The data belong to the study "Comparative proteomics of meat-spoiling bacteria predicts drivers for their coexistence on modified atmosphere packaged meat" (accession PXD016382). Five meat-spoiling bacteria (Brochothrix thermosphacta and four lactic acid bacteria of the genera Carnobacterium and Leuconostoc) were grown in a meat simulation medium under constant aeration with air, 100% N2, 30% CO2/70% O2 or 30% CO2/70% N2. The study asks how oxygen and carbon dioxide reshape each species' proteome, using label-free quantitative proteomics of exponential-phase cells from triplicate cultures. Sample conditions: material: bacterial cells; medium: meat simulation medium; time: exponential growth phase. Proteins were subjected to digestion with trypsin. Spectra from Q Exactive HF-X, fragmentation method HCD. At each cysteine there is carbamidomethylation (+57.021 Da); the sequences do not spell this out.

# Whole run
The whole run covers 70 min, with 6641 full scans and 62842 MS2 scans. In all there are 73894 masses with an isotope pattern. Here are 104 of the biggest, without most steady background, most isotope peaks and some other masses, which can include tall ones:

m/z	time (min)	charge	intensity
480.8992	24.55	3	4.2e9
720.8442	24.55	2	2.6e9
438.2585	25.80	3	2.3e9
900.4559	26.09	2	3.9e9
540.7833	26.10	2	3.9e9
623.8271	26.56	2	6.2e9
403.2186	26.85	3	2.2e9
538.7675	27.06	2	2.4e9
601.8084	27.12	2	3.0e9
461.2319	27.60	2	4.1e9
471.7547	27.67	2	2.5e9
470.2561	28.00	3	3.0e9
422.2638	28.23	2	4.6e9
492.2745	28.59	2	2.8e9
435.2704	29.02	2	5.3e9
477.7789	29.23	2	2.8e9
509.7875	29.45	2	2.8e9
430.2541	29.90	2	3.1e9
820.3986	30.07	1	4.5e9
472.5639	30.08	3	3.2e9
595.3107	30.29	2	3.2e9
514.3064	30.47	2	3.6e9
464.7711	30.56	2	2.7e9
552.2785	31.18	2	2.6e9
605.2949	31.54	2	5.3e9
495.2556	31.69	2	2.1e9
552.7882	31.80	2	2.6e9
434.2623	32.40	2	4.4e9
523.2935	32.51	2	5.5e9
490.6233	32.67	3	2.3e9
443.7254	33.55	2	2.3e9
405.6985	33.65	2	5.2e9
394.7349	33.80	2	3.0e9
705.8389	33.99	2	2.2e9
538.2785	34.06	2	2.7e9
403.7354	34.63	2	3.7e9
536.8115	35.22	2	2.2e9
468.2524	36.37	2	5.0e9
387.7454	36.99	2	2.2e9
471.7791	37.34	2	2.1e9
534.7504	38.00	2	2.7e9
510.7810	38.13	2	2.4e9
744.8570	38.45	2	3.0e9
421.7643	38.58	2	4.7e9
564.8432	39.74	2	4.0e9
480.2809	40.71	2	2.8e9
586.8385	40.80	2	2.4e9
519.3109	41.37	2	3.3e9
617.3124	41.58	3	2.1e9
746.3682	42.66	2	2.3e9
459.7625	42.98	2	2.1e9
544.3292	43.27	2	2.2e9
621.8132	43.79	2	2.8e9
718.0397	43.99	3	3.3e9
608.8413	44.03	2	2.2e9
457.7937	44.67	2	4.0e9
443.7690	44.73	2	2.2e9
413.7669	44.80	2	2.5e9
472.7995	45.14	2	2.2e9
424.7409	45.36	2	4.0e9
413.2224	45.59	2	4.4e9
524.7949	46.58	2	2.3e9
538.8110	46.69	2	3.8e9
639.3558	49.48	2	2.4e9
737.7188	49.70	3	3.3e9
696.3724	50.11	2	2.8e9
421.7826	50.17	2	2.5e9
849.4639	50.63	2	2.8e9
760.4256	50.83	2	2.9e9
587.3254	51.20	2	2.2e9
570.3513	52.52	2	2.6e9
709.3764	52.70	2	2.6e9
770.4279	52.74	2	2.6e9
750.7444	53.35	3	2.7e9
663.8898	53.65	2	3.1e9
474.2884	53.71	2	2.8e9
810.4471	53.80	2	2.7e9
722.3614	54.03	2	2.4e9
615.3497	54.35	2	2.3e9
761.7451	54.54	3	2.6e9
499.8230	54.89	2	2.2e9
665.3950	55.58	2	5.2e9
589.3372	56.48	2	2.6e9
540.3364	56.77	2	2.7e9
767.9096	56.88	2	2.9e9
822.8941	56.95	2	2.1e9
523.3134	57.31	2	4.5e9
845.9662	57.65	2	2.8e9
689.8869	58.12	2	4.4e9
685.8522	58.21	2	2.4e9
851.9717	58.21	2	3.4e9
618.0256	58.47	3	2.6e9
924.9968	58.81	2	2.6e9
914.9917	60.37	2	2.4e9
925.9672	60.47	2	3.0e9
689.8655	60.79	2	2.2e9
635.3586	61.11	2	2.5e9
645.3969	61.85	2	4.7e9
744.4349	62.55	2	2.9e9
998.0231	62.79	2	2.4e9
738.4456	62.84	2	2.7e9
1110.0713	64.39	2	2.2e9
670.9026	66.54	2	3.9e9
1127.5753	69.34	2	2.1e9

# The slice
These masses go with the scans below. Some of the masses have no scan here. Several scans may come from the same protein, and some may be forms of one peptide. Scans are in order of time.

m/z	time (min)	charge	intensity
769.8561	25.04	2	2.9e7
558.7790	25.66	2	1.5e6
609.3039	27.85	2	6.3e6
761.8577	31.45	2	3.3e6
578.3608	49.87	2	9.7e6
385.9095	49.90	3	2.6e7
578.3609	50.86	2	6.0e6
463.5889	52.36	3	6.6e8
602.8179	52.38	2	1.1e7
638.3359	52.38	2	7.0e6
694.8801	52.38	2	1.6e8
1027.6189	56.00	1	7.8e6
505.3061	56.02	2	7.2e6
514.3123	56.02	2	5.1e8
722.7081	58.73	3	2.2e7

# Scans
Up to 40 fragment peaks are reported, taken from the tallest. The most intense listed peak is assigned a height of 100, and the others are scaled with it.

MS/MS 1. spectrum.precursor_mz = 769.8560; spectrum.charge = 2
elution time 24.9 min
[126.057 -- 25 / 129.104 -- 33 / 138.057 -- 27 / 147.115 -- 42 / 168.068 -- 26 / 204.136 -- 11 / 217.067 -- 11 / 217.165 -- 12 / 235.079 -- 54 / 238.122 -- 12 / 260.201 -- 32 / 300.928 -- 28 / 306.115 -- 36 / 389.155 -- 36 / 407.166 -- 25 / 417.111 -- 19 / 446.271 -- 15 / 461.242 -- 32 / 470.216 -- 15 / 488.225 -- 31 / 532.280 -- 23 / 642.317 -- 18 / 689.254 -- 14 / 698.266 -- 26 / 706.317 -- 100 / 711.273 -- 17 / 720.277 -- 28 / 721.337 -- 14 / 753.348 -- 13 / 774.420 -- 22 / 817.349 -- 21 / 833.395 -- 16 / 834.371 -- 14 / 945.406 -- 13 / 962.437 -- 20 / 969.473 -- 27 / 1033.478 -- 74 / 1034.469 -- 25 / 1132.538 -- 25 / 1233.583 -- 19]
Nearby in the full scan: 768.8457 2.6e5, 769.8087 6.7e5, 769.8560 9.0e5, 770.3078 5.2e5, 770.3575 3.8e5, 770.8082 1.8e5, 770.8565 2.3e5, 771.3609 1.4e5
Fragment annotation: 129.104: y1-H2O, 147.115: y1, 204.136: y2, 217.067: b2-H2O, 235.079: b2, 306.115: b3, 389.155: b4-H2O, 407.166: b4, 488.225: b5-H2O, 642.317: y6-CH4SO, 706.317: y6, 817.349: y7-NH3, 833.395: b8, 834.371: y7, 945.406: y8-NH3, 962.437: y8, 969.473: y9-CH4SO, 1033.478: y9, 1132.538: y10, 1233.583: y11
Suggested sequence: M(+15.99)SATVAQQPEEM(+15.99)GK, confident
Source protein: D-ribose ABC transporter substrate-binding protein (RAK27_09695, A0AAW9K6B9)

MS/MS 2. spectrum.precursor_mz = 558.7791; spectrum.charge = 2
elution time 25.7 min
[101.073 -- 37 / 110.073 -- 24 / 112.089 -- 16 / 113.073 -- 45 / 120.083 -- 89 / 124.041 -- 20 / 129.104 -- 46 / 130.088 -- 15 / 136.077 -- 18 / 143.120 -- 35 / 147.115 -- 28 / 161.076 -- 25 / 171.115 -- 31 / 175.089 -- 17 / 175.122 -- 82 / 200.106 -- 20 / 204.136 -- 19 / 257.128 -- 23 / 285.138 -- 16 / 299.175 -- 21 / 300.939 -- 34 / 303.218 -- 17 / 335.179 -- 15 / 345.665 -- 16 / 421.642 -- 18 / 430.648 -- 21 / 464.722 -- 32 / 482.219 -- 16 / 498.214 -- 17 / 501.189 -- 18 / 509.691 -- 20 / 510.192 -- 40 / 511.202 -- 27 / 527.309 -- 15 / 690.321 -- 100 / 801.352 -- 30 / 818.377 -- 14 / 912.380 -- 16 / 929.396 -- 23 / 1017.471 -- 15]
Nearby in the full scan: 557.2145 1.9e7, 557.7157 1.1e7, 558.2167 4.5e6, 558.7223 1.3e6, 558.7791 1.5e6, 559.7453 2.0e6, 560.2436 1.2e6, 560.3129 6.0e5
Fragment annotation: 101.073: imm. Q, 129.104: y1-H2O, 130.088: y1-NH3, 143.120: a2, 147.115: y1, 171.115: b2, 204.136: y2, 299.175: b3, 335.179: y3, 345.665: y6++, 464.722: y8-H2O++, 690.321: y6, 801.352: y7-NH3, 818.377: y7, 1017.471: y9
Suggested sequence: VAQQPEEMGK, confident
Source protein: D-ribose ABC transporter substrate-binding protein (RAK27_09695, A0AAW9K6B9)

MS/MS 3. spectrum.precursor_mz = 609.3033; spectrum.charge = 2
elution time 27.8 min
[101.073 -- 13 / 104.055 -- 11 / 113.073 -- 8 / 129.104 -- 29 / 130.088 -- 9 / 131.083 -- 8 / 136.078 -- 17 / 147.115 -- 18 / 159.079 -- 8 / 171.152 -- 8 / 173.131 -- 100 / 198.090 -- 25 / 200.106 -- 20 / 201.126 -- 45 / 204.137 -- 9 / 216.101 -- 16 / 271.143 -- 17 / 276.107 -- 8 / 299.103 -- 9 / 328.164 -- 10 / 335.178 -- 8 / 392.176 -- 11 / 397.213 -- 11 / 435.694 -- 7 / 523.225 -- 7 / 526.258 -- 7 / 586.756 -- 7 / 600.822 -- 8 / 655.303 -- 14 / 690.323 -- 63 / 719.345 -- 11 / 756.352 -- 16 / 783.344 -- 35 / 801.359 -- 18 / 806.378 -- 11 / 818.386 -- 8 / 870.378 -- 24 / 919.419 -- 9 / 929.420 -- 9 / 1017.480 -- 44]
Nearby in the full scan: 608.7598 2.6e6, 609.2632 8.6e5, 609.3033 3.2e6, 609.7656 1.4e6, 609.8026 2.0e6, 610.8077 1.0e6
Relative to scan 2, this peptide measures about 101.05 Da heavier. Shared peaks include scan 2's y1, y2, y3, y6, y7 and y9.
Fragment annotation: 101.073: imm. Q, 104.055: imm. M, 129.104: y1-H2O, 130.088: y1-NH3, 147.115: y1, 173.131: a2, 200.106: int(AQ), 201.126: b2, 204.137: y2, 328.164: int(AQQ), 335.178: y3, 690.323: y6, 801.359: y7-NH3, 818.386: y7, 929.420: y8-NH3, 1017.480: y9
Suggested sequence: TVAQQPEEMGK, confident
Source protein: D-ribose ABC transporter substrate-binding protein (RAK27_09695, A0AAW9K6B9)

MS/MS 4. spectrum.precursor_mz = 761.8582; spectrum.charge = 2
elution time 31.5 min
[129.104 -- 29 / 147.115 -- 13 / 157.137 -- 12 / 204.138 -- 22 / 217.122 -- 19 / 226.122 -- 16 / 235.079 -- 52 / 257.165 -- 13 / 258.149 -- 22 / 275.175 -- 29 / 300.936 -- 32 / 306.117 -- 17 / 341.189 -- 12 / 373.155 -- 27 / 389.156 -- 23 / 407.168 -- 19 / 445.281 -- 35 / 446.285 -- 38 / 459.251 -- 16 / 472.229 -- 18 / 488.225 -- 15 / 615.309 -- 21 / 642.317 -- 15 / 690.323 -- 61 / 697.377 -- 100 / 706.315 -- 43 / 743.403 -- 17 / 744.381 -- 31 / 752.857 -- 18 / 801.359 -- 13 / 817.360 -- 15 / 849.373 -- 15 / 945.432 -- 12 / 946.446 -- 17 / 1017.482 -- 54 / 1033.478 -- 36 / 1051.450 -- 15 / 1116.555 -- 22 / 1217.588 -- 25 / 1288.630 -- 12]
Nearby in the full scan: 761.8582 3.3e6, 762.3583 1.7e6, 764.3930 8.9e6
Compared with scan 1, this peptide measures about 16.00 Da lighter. The peaks in common include scan 1's b2, b3, b4, y1 and y2. Shifted by that mass: scan 1's y6 to 690.323, y8 to 946.446, y9 to 1017.482, y10 to 1116.555.
Fragment annotation: 129.104: y1-H2O, 147.115: y1, 204.138: y2, 235.079: b2, 306.117: b3, 389.156: b4-H2O, 407.168: b4, 488.225: b5-H2O, 690.323: y6, 752.857: precursor-H2O++, 801.359: y7-NH3, 946.446: y8, 1017.482: y9, 1116.555: y10, 1288.630: y12
Suggested sequence: M(+15.99)SATVAQQPEEMGK, confident
Source protein: D-ribose ABC transporter substrate-binding protein (RAK27_09695, A0AAW9K6B9)

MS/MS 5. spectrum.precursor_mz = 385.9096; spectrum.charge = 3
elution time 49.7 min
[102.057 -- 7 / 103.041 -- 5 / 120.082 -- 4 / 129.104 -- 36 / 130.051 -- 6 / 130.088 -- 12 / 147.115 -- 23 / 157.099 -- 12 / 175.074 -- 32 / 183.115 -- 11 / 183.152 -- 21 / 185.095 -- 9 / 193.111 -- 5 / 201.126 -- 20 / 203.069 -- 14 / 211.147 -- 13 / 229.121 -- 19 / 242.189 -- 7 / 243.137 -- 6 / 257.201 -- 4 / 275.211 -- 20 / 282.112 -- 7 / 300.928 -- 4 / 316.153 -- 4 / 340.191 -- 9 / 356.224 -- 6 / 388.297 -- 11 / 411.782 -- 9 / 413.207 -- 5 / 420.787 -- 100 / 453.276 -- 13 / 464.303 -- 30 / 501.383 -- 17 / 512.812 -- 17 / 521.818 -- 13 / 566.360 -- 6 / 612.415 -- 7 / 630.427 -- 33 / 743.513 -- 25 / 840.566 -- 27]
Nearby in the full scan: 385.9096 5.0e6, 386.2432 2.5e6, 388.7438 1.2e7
Fragment annotation: 102.057: imm. E, 129.104: y1-H2O, 130.088: y1-NH3, 147.115: y1, 157.099: int(SP-CO), 175.074: int(DS-CO), 183.152: int(PL-CO), 185.095: int(SP), 201.126: a2, 203.069: int(DS), 211.147: int(PL), 229.121: b2, 242.189: int(IK), 243.137: int(LE), 257.201: y2-H2O, 275.211: y2, 316.153: b3, 340.191: int(PLE), 356.224: int(LEL), 388.297: y3, 411.782: y7-H2O++, 413.207: b4, 420.787: y7++, 453.276: int(PLEL), 464.303: y8++, 501.383: y4, 512.812: y9-H2O++, 521.818: y9++, 566.360: int(PLELI), 612.415: y5-H2O, 630.427: y5, 743.513: y6, 840.566: y7
Suggested sequence: IDSPLELIKK, confident
Source protein: D-ribose ABC transporter substrate-binding protein (RAK27_09695, A0AAW9K6B9)

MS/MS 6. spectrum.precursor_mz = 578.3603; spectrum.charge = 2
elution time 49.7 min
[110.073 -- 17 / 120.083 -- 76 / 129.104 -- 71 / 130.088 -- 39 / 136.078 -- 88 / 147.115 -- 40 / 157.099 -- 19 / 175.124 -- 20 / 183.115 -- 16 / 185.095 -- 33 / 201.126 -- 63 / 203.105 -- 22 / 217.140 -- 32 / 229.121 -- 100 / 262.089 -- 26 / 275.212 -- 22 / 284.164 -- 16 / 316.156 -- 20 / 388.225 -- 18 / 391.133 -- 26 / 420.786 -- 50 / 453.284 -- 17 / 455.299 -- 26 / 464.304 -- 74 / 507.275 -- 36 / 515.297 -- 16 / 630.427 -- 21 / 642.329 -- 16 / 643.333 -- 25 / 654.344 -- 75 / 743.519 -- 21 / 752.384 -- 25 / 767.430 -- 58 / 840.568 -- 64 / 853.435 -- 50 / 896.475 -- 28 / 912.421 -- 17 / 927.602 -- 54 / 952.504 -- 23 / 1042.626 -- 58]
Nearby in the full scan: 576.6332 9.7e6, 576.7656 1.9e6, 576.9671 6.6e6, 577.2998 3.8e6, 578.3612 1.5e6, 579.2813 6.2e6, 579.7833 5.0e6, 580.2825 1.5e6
The same neutral mass as scan 5, in a different charge state and at about the same time. The peaks in common include scan 5's b3, y1, y2, y5, y6, y7, y7++ and y8++.
Fragment annotation: 129.104: y1-H2O, 130.088: y1-NH3, 147.115: y1, 157.099: int(SP-CO), 185.095: int(SP), 201.126: a2, 229.121: b2, 275.212: y2, 316.156: b3, 420.786: y7++, 455.299: y8-H2O++, 464.304: y8++, 630.427: y5, 743.519: y6, 840.568: y7, 927.602: y8, 1042.626: y9
Suggested sequence: IDSPLELIKK, confident
Source protein: D-ribose ABC transporter substrate-binding protein (RAK27_09695, A0AAW9K6B9)
Apparently also in the isolation window: M(+15.99)NELFANFR, charge 2, m/z 579.28; its peaks: 262.089: b2, 391.133: b3, 507.275: y4, 654.344: y5, 767.430: y6, 896.475: y7

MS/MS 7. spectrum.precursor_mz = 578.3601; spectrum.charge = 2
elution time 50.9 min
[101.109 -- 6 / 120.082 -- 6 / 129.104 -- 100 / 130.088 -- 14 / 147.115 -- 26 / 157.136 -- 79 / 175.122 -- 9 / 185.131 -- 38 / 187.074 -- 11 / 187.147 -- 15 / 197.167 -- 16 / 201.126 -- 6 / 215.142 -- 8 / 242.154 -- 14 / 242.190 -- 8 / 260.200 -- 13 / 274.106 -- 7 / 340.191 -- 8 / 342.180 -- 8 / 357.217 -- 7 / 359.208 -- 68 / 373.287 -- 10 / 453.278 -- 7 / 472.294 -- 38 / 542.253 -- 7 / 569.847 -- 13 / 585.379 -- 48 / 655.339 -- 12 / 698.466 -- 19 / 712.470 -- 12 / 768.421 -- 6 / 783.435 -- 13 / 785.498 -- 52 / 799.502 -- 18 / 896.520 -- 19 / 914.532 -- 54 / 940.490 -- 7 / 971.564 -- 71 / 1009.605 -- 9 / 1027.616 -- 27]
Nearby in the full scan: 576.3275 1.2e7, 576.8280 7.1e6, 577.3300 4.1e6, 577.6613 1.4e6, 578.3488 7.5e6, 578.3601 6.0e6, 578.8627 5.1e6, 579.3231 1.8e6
Fragment annotation: 101.109: a1, 129.104: y1-H2O, 130.088: y1-NH3, 147.115: y1, 242.190: b2, 260.200: y2, 340.191: b3-NH3, 357.217: b3, 373.287: y3, 453.278: int(PLEL), 569.847: precursor-NH3++, 712.470: y6, 783.435: b7, 799.502: y7, 896.520: b8, 914.532: y8, 1009.605: b9, 1027.616: y9
Suggested sequence: KIDSPLELIK, confident
Source protein: D-ribose ABC transporter substrate-binding protein (RAK27_09695, A0AAW9K6B9)

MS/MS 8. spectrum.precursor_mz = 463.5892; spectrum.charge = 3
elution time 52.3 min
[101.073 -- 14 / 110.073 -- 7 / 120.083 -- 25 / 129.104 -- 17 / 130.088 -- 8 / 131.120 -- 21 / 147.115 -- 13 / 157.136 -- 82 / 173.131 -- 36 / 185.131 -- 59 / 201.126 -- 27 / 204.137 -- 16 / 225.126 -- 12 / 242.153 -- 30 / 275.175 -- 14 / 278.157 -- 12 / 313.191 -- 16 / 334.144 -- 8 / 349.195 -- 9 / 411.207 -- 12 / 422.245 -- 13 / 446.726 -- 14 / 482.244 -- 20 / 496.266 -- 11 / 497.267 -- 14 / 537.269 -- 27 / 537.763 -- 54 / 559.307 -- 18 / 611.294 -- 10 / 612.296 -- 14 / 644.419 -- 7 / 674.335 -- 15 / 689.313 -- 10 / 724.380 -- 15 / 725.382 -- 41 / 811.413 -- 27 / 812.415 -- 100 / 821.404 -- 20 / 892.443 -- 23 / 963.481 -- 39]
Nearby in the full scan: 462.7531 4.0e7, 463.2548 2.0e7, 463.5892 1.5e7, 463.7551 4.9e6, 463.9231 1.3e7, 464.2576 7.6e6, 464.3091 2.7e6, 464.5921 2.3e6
Fragment annotation: 101.073: imm. Q, 110.073: imm. H, 120.083: imm. F, 129.104: y1-H2O, 130.088: y1-NH3, 147.115: y1, 157.136: a2, 185.131: b2, 204.137: y2, 242.153: int(LQ), 275.175: y3, 313.191: int(ALQ), 334.144: int(AFD), 411.207: y7++, 422.245: y4, 446.726: y8++, 482.244: y9++, 537.269: y10-H2O++, 537.763: y10-NH3++, 559.307: y5, 674.335: y6, 821.404: y7, 892.443: y8, 963.481: y9
Suggested sequence: LALQAAFDHFAGK, confident
Source protein: D-ribose ABC transporter substrate-binding protein (RAK27_09695, A0AAW9K6B9)
Apparently also in the isolation window: ISLDFAMK, charge 2, m/z 462.75; its peaks: 201.126: b2, 278.157: y2, 349.195: y3, 496.266: y4, 611.294: y5, 724.380: y6, 811.413: y7

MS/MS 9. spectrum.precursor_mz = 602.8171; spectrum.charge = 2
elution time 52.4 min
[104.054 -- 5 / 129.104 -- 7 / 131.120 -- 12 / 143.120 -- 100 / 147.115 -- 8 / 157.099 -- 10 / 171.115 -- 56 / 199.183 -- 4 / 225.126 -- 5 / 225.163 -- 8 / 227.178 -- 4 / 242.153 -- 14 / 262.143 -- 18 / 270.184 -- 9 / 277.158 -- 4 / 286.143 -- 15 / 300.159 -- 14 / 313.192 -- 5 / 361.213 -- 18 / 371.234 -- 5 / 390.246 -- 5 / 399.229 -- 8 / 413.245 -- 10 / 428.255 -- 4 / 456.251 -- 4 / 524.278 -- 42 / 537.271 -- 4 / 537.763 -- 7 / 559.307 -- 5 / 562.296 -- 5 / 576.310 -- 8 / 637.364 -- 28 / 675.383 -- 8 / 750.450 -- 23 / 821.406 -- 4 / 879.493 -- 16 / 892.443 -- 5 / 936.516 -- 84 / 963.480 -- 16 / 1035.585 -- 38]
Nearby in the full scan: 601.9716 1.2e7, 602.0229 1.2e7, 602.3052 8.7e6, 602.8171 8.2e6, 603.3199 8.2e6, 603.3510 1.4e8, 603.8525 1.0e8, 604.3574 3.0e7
Relative to scan 8, this peptide measures about 184.13 Da lighter. The two peak together, so the shorter may have broken off the longer in the ion source. The peaks in common include scan 8's y1, y5, y7, y8 and y9.
Fragment annotation: 129.104: y1-H2O, 147.115: y1, 225.126: b2-NH3, 242.153: b2, 313.192: b3, 537.271: y10-H2O++, 537.763: y10-NH3++, 559.307: y5, 821.406: y7, 892.443: y8, 963.480: y9
Suggested sequence: LQAAFDHFAGK, fairly confident
Source protein: D-ribose ABC transporter substrate-binding protein (RAK27_09695, A0AAW9K6B9)

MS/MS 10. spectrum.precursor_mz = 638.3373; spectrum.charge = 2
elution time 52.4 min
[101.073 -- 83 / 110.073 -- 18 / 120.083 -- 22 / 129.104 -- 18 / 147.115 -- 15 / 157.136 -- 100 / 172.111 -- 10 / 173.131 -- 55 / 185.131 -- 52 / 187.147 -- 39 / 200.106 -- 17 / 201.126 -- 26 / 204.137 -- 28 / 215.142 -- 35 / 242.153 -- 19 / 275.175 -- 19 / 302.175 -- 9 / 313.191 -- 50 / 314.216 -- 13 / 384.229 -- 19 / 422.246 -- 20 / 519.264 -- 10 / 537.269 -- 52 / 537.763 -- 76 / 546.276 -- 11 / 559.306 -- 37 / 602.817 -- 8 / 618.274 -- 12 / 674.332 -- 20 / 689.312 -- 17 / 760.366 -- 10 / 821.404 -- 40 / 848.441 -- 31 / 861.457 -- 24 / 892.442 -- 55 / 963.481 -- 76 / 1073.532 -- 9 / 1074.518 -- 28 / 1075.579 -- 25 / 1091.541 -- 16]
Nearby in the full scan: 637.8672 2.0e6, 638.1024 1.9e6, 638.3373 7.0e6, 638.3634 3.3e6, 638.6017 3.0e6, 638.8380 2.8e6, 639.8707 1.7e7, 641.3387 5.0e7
Against scan 9, this peptide measures about 71.04 Da heavier. The two peak together, so the shorter may have broken off the longer in the ion source. Shared peaks include that scan's y1, y5, y7, y8 and y9. Shifted by that mass: scan 9's b2 to 313.191 (b3 here), b3 to 384.229 (b4 here).
Fragment annotation: 101.073: imm. Q, 110.073: imm. H, 120.083: imm. F, 129.104: y1-H2O, 147.115: y1, 157.136: a2, 172.111: int(QA-CO), 185.131: b2, 200.106: int(QA), 204.137: y2, 242.153: int(LQ), 275.175: y3, 313.191: b3, 384.229: b4, 422.246: y4, 537.269: y10-H2O++, 537.763: y10-NH3++, 546.276: y10++, 559.306: y5, 602.817: y11++, 674.332: y6, 821.404: y7, 892.442: y8, 963.481: y9, 1073.532: y10-H2O, 1074.518: y10-NH3, 1091.541: y10
Suggested sequence: ALQAAFDHFAGK, confident
Source protein: D-ribose ABC transporter substrate-binding protein (RAK27_09695, A0AAW9K6B9)

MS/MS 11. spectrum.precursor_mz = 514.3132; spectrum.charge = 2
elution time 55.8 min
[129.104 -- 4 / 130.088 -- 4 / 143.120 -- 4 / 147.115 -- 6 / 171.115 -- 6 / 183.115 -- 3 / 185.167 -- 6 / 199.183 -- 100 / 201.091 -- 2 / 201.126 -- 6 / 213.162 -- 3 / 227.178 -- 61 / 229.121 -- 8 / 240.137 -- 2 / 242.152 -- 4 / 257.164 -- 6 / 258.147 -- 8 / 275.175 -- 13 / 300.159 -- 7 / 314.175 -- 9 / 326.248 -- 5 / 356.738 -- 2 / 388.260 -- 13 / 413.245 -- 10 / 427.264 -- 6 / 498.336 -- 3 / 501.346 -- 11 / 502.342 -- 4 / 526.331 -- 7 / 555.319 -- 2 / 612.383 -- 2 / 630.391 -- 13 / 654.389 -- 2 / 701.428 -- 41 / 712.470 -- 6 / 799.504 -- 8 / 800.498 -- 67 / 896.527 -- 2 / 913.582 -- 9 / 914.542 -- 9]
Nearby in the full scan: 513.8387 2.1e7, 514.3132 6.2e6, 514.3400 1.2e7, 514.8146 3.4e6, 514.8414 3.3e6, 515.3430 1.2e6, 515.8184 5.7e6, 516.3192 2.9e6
Compared with scan 7, this peptide measures about 128.09 Da lighter. The peaks in common include that scan's y1, y6 and y7. Moved by the same mass: scan 7's b3 to 229.121 (b2 here).
Fragment annotation: 129.104: y1-H2O, 130.088: y1-NH3, 147.115: y1, 201.126: a2, 229.121: b2, 356.738: y6++, 712.470: y6, 799.504: y7, 896.527: y8-H2O
Suggested sequence: IDSPLELIK, fairly confident
Source protein: D-ribose ABC transporter substrate-binding protein (RAK27_09695, A0AAW9K6B9)
Apparently also in the isolation window: LLVAELLQK, charge 2, m/z 513.84; its peaks: 227.178: b2, 275.175: y2, 326.248: b3, 388.260: y3, 501.346: y4, 526.331: b5, 630.391: y5, 701.428: y6, 800.498: y7, 913.582: y8

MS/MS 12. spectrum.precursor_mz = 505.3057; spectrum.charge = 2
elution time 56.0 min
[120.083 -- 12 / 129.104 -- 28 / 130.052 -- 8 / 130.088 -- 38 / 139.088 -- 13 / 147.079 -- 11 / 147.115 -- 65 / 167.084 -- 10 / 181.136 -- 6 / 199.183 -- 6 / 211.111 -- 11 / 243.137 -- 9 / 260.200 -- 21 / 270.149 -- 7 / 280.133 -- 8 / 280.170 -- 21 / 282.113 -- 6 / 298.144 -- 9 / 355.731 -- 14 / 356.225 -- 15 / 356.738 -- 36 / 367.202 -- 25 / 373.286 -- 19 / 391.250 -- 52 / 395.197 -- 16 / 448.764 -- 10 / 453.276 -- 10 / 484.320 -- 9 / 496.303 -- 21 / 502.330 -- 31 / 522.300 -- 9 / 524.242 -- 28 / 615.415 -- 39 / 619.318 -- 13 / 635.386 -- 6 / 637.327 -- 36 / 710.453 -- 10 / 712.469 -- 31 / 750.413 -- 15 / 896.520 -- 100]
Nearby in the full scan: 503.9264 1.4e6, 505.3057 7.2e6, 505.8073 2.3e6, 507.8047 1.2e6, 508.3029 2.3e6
Compared with scan 11, the neutral mass is about 18.02 Da lighter. Recurring here: scan 11's y1, y6 and y6++. Moved by the same mass: scan 11's b2 to 211.111.
Fragment annotation: 129.104: y1-H2O, 130.088: y1-NH3, 147.115: y1, 211.111: b2, 243.137: int(LE), 260.200: y2, 270.149: a3, 280.133: b3-H2O, 282.113: int(D(-18.01)SP), 298.144: b3, 356.225: int(LEL), 356.738: y6++, 367.202: a4, 373.286: y3, 391.250: y7-H2O++, 395.197: b4, 448.764: y8++, 453.276: int(PLEL), 484.320: y4-H2O, 496.303: precursor-H2O++, 502.330: y4, 615.415: y5, 619.318: b6-H2O, 637.327: b6, 712.469: y6, 750.413: b7, 896.520: y8
Suggested sequence: ID(-18.01)SPLELIK, leaning; else IDS(-18.01)PLELIK, doubtful
Too few site-determining ions to place the modification firmly.
Source protein: D-ribose ABC transporter substrate-binding protein (RAK27_09695, A0AAW9K6B9)

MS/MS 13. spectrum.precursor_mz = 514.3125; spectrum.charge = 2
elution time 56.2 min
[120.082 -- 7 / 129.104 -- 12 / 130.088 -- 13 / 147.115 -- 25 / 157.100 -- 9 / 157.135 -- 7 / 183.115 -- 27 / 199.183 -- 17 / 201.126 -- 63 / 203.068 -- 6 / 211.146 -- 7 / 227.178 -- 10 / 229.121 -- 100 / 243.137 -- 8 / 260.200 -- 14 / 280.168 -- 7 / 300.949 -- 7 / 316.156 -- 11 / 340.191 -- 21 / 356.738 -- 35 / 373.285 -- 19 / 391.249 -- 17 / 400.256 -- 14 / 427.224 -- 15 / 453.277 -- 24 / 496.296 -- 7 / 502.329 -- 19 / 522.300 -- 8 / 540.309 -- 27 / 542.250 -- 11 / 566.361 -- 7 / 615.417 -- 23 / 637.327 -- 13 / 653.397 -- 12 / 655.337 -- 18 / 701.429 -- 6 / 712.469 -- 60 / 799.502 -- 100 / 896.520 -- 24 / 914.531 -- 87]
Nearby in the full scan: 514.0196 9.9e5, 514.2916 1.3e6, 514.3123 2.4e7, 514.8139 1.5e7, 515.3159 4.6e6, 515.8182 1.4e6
The same precursor as scan 11 and at about the same time. Recurring here: scan 11's b2, y1, y6, y6++ and y7.
Fragment annotation: 129.104: y1-H2O, 130.088: y1-NH3, 147.115: y1, 199.183: int(LI-CO), 201.126: a2, 203.068: int(DS), 211.146: int(PL), 227.178: int(LI), 229.121: b2, 243.137: int(LE), 260.200: y2, 316.156: b3, 340.191: int(PLE), 356.738: y6++, 373.285: y3, 391.249: y7-H2O++, 400.256: y7++, 427.224: int(SPLE), 453.277: int(PLEL), 502.329: y4, 566.361: int(PLELI), 615.417: y5, 637.327: b6-H2O, 655.337: b6, 712.469: y6, 799.502: y7, 896.520: y8-H2O, 914.531: y8
Suggested sequence: IDSPLELIK, confident
Source protein: D-ribose ABC transporter substrate-binding protein (RAK27_09695, A0AAW9K6B9)

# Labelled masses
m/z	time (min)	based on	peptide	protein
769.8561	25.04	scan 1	M(+15.99)SATVAQQPEEM(+15.99)GK	D-ribose ABC transporter substrate-binding protein (A0AAW9K6B9)
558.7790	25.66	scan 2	VAQQPEEMGK	D-ribose ABC transporter substrate-binding protein (A0AAW9K6B9)
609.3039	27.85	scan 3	TVAQQPEEMGK	D-ribose ABC transporter substrate-binding protein (A0AAW9K6B9)
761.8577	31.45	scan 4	M(+15.99)SATVAQQPEEMGK	D-ribose ABC transporter substrate-binding protein (A0AAW9K6B9)
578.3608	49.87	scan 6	IDSPLELIKK	D-ribose ABC transporter substrate-binding protein (A0AAW9K6B9)
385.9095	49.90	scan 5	IDSPLELIKK	D-ribose ABC transporter substrate-binding protein (A0AAW9K6B9)
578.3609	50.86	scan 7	KIDSPLELIK	D-ribose ABC transporter substrate-binding protein (A0AAW9K6B9)
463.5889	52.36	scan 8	LALQAAFDHFAGK	D-ribose ABC transporter substrate-binding protein (A0AAW9K6B9)
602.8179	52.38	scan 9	LQAAFDHFAGK	D-ribose ABC transporter substrate-binding protein (A0AAW9K6B9)
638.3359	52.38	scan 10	ALQAAFDHFAGK	D-ribose ABC transporter substrate-binding protein (A0AAW9K6B9)
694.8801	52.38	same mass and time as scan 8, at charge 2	LALQAAFDHFAGK	D-ribose ABC transporter substrate-binding protein (A0AAW9K6B9)
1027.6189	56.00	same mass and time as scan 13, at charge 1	IDSPLELIK	D-ribose ABC transporter substrate-binding protein (A0AAW9K6B9)
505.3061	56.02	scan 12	ID(-18.01)SPLELIK (site uncertain)	D-ribose ABC transporter substrate-binding protein (A0AAW9K6B9)
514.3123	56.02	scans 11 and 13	IDSPLELIK	D-ribose ABC transporter substrate-binding protein (A0AAW9K6B9)
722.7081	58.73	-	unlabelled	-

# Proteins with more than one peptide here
- Scans 1, 2, 3, 4, 5, 6, 7, 8, 9, 10, 11, 12 and 13: 9 peptides of D-ribose ABC transporter substrate-binding protein (RAK27_09695, A0AAW9K6B9). These scans cover residues 254-280 and 285-295 of its 295 residues.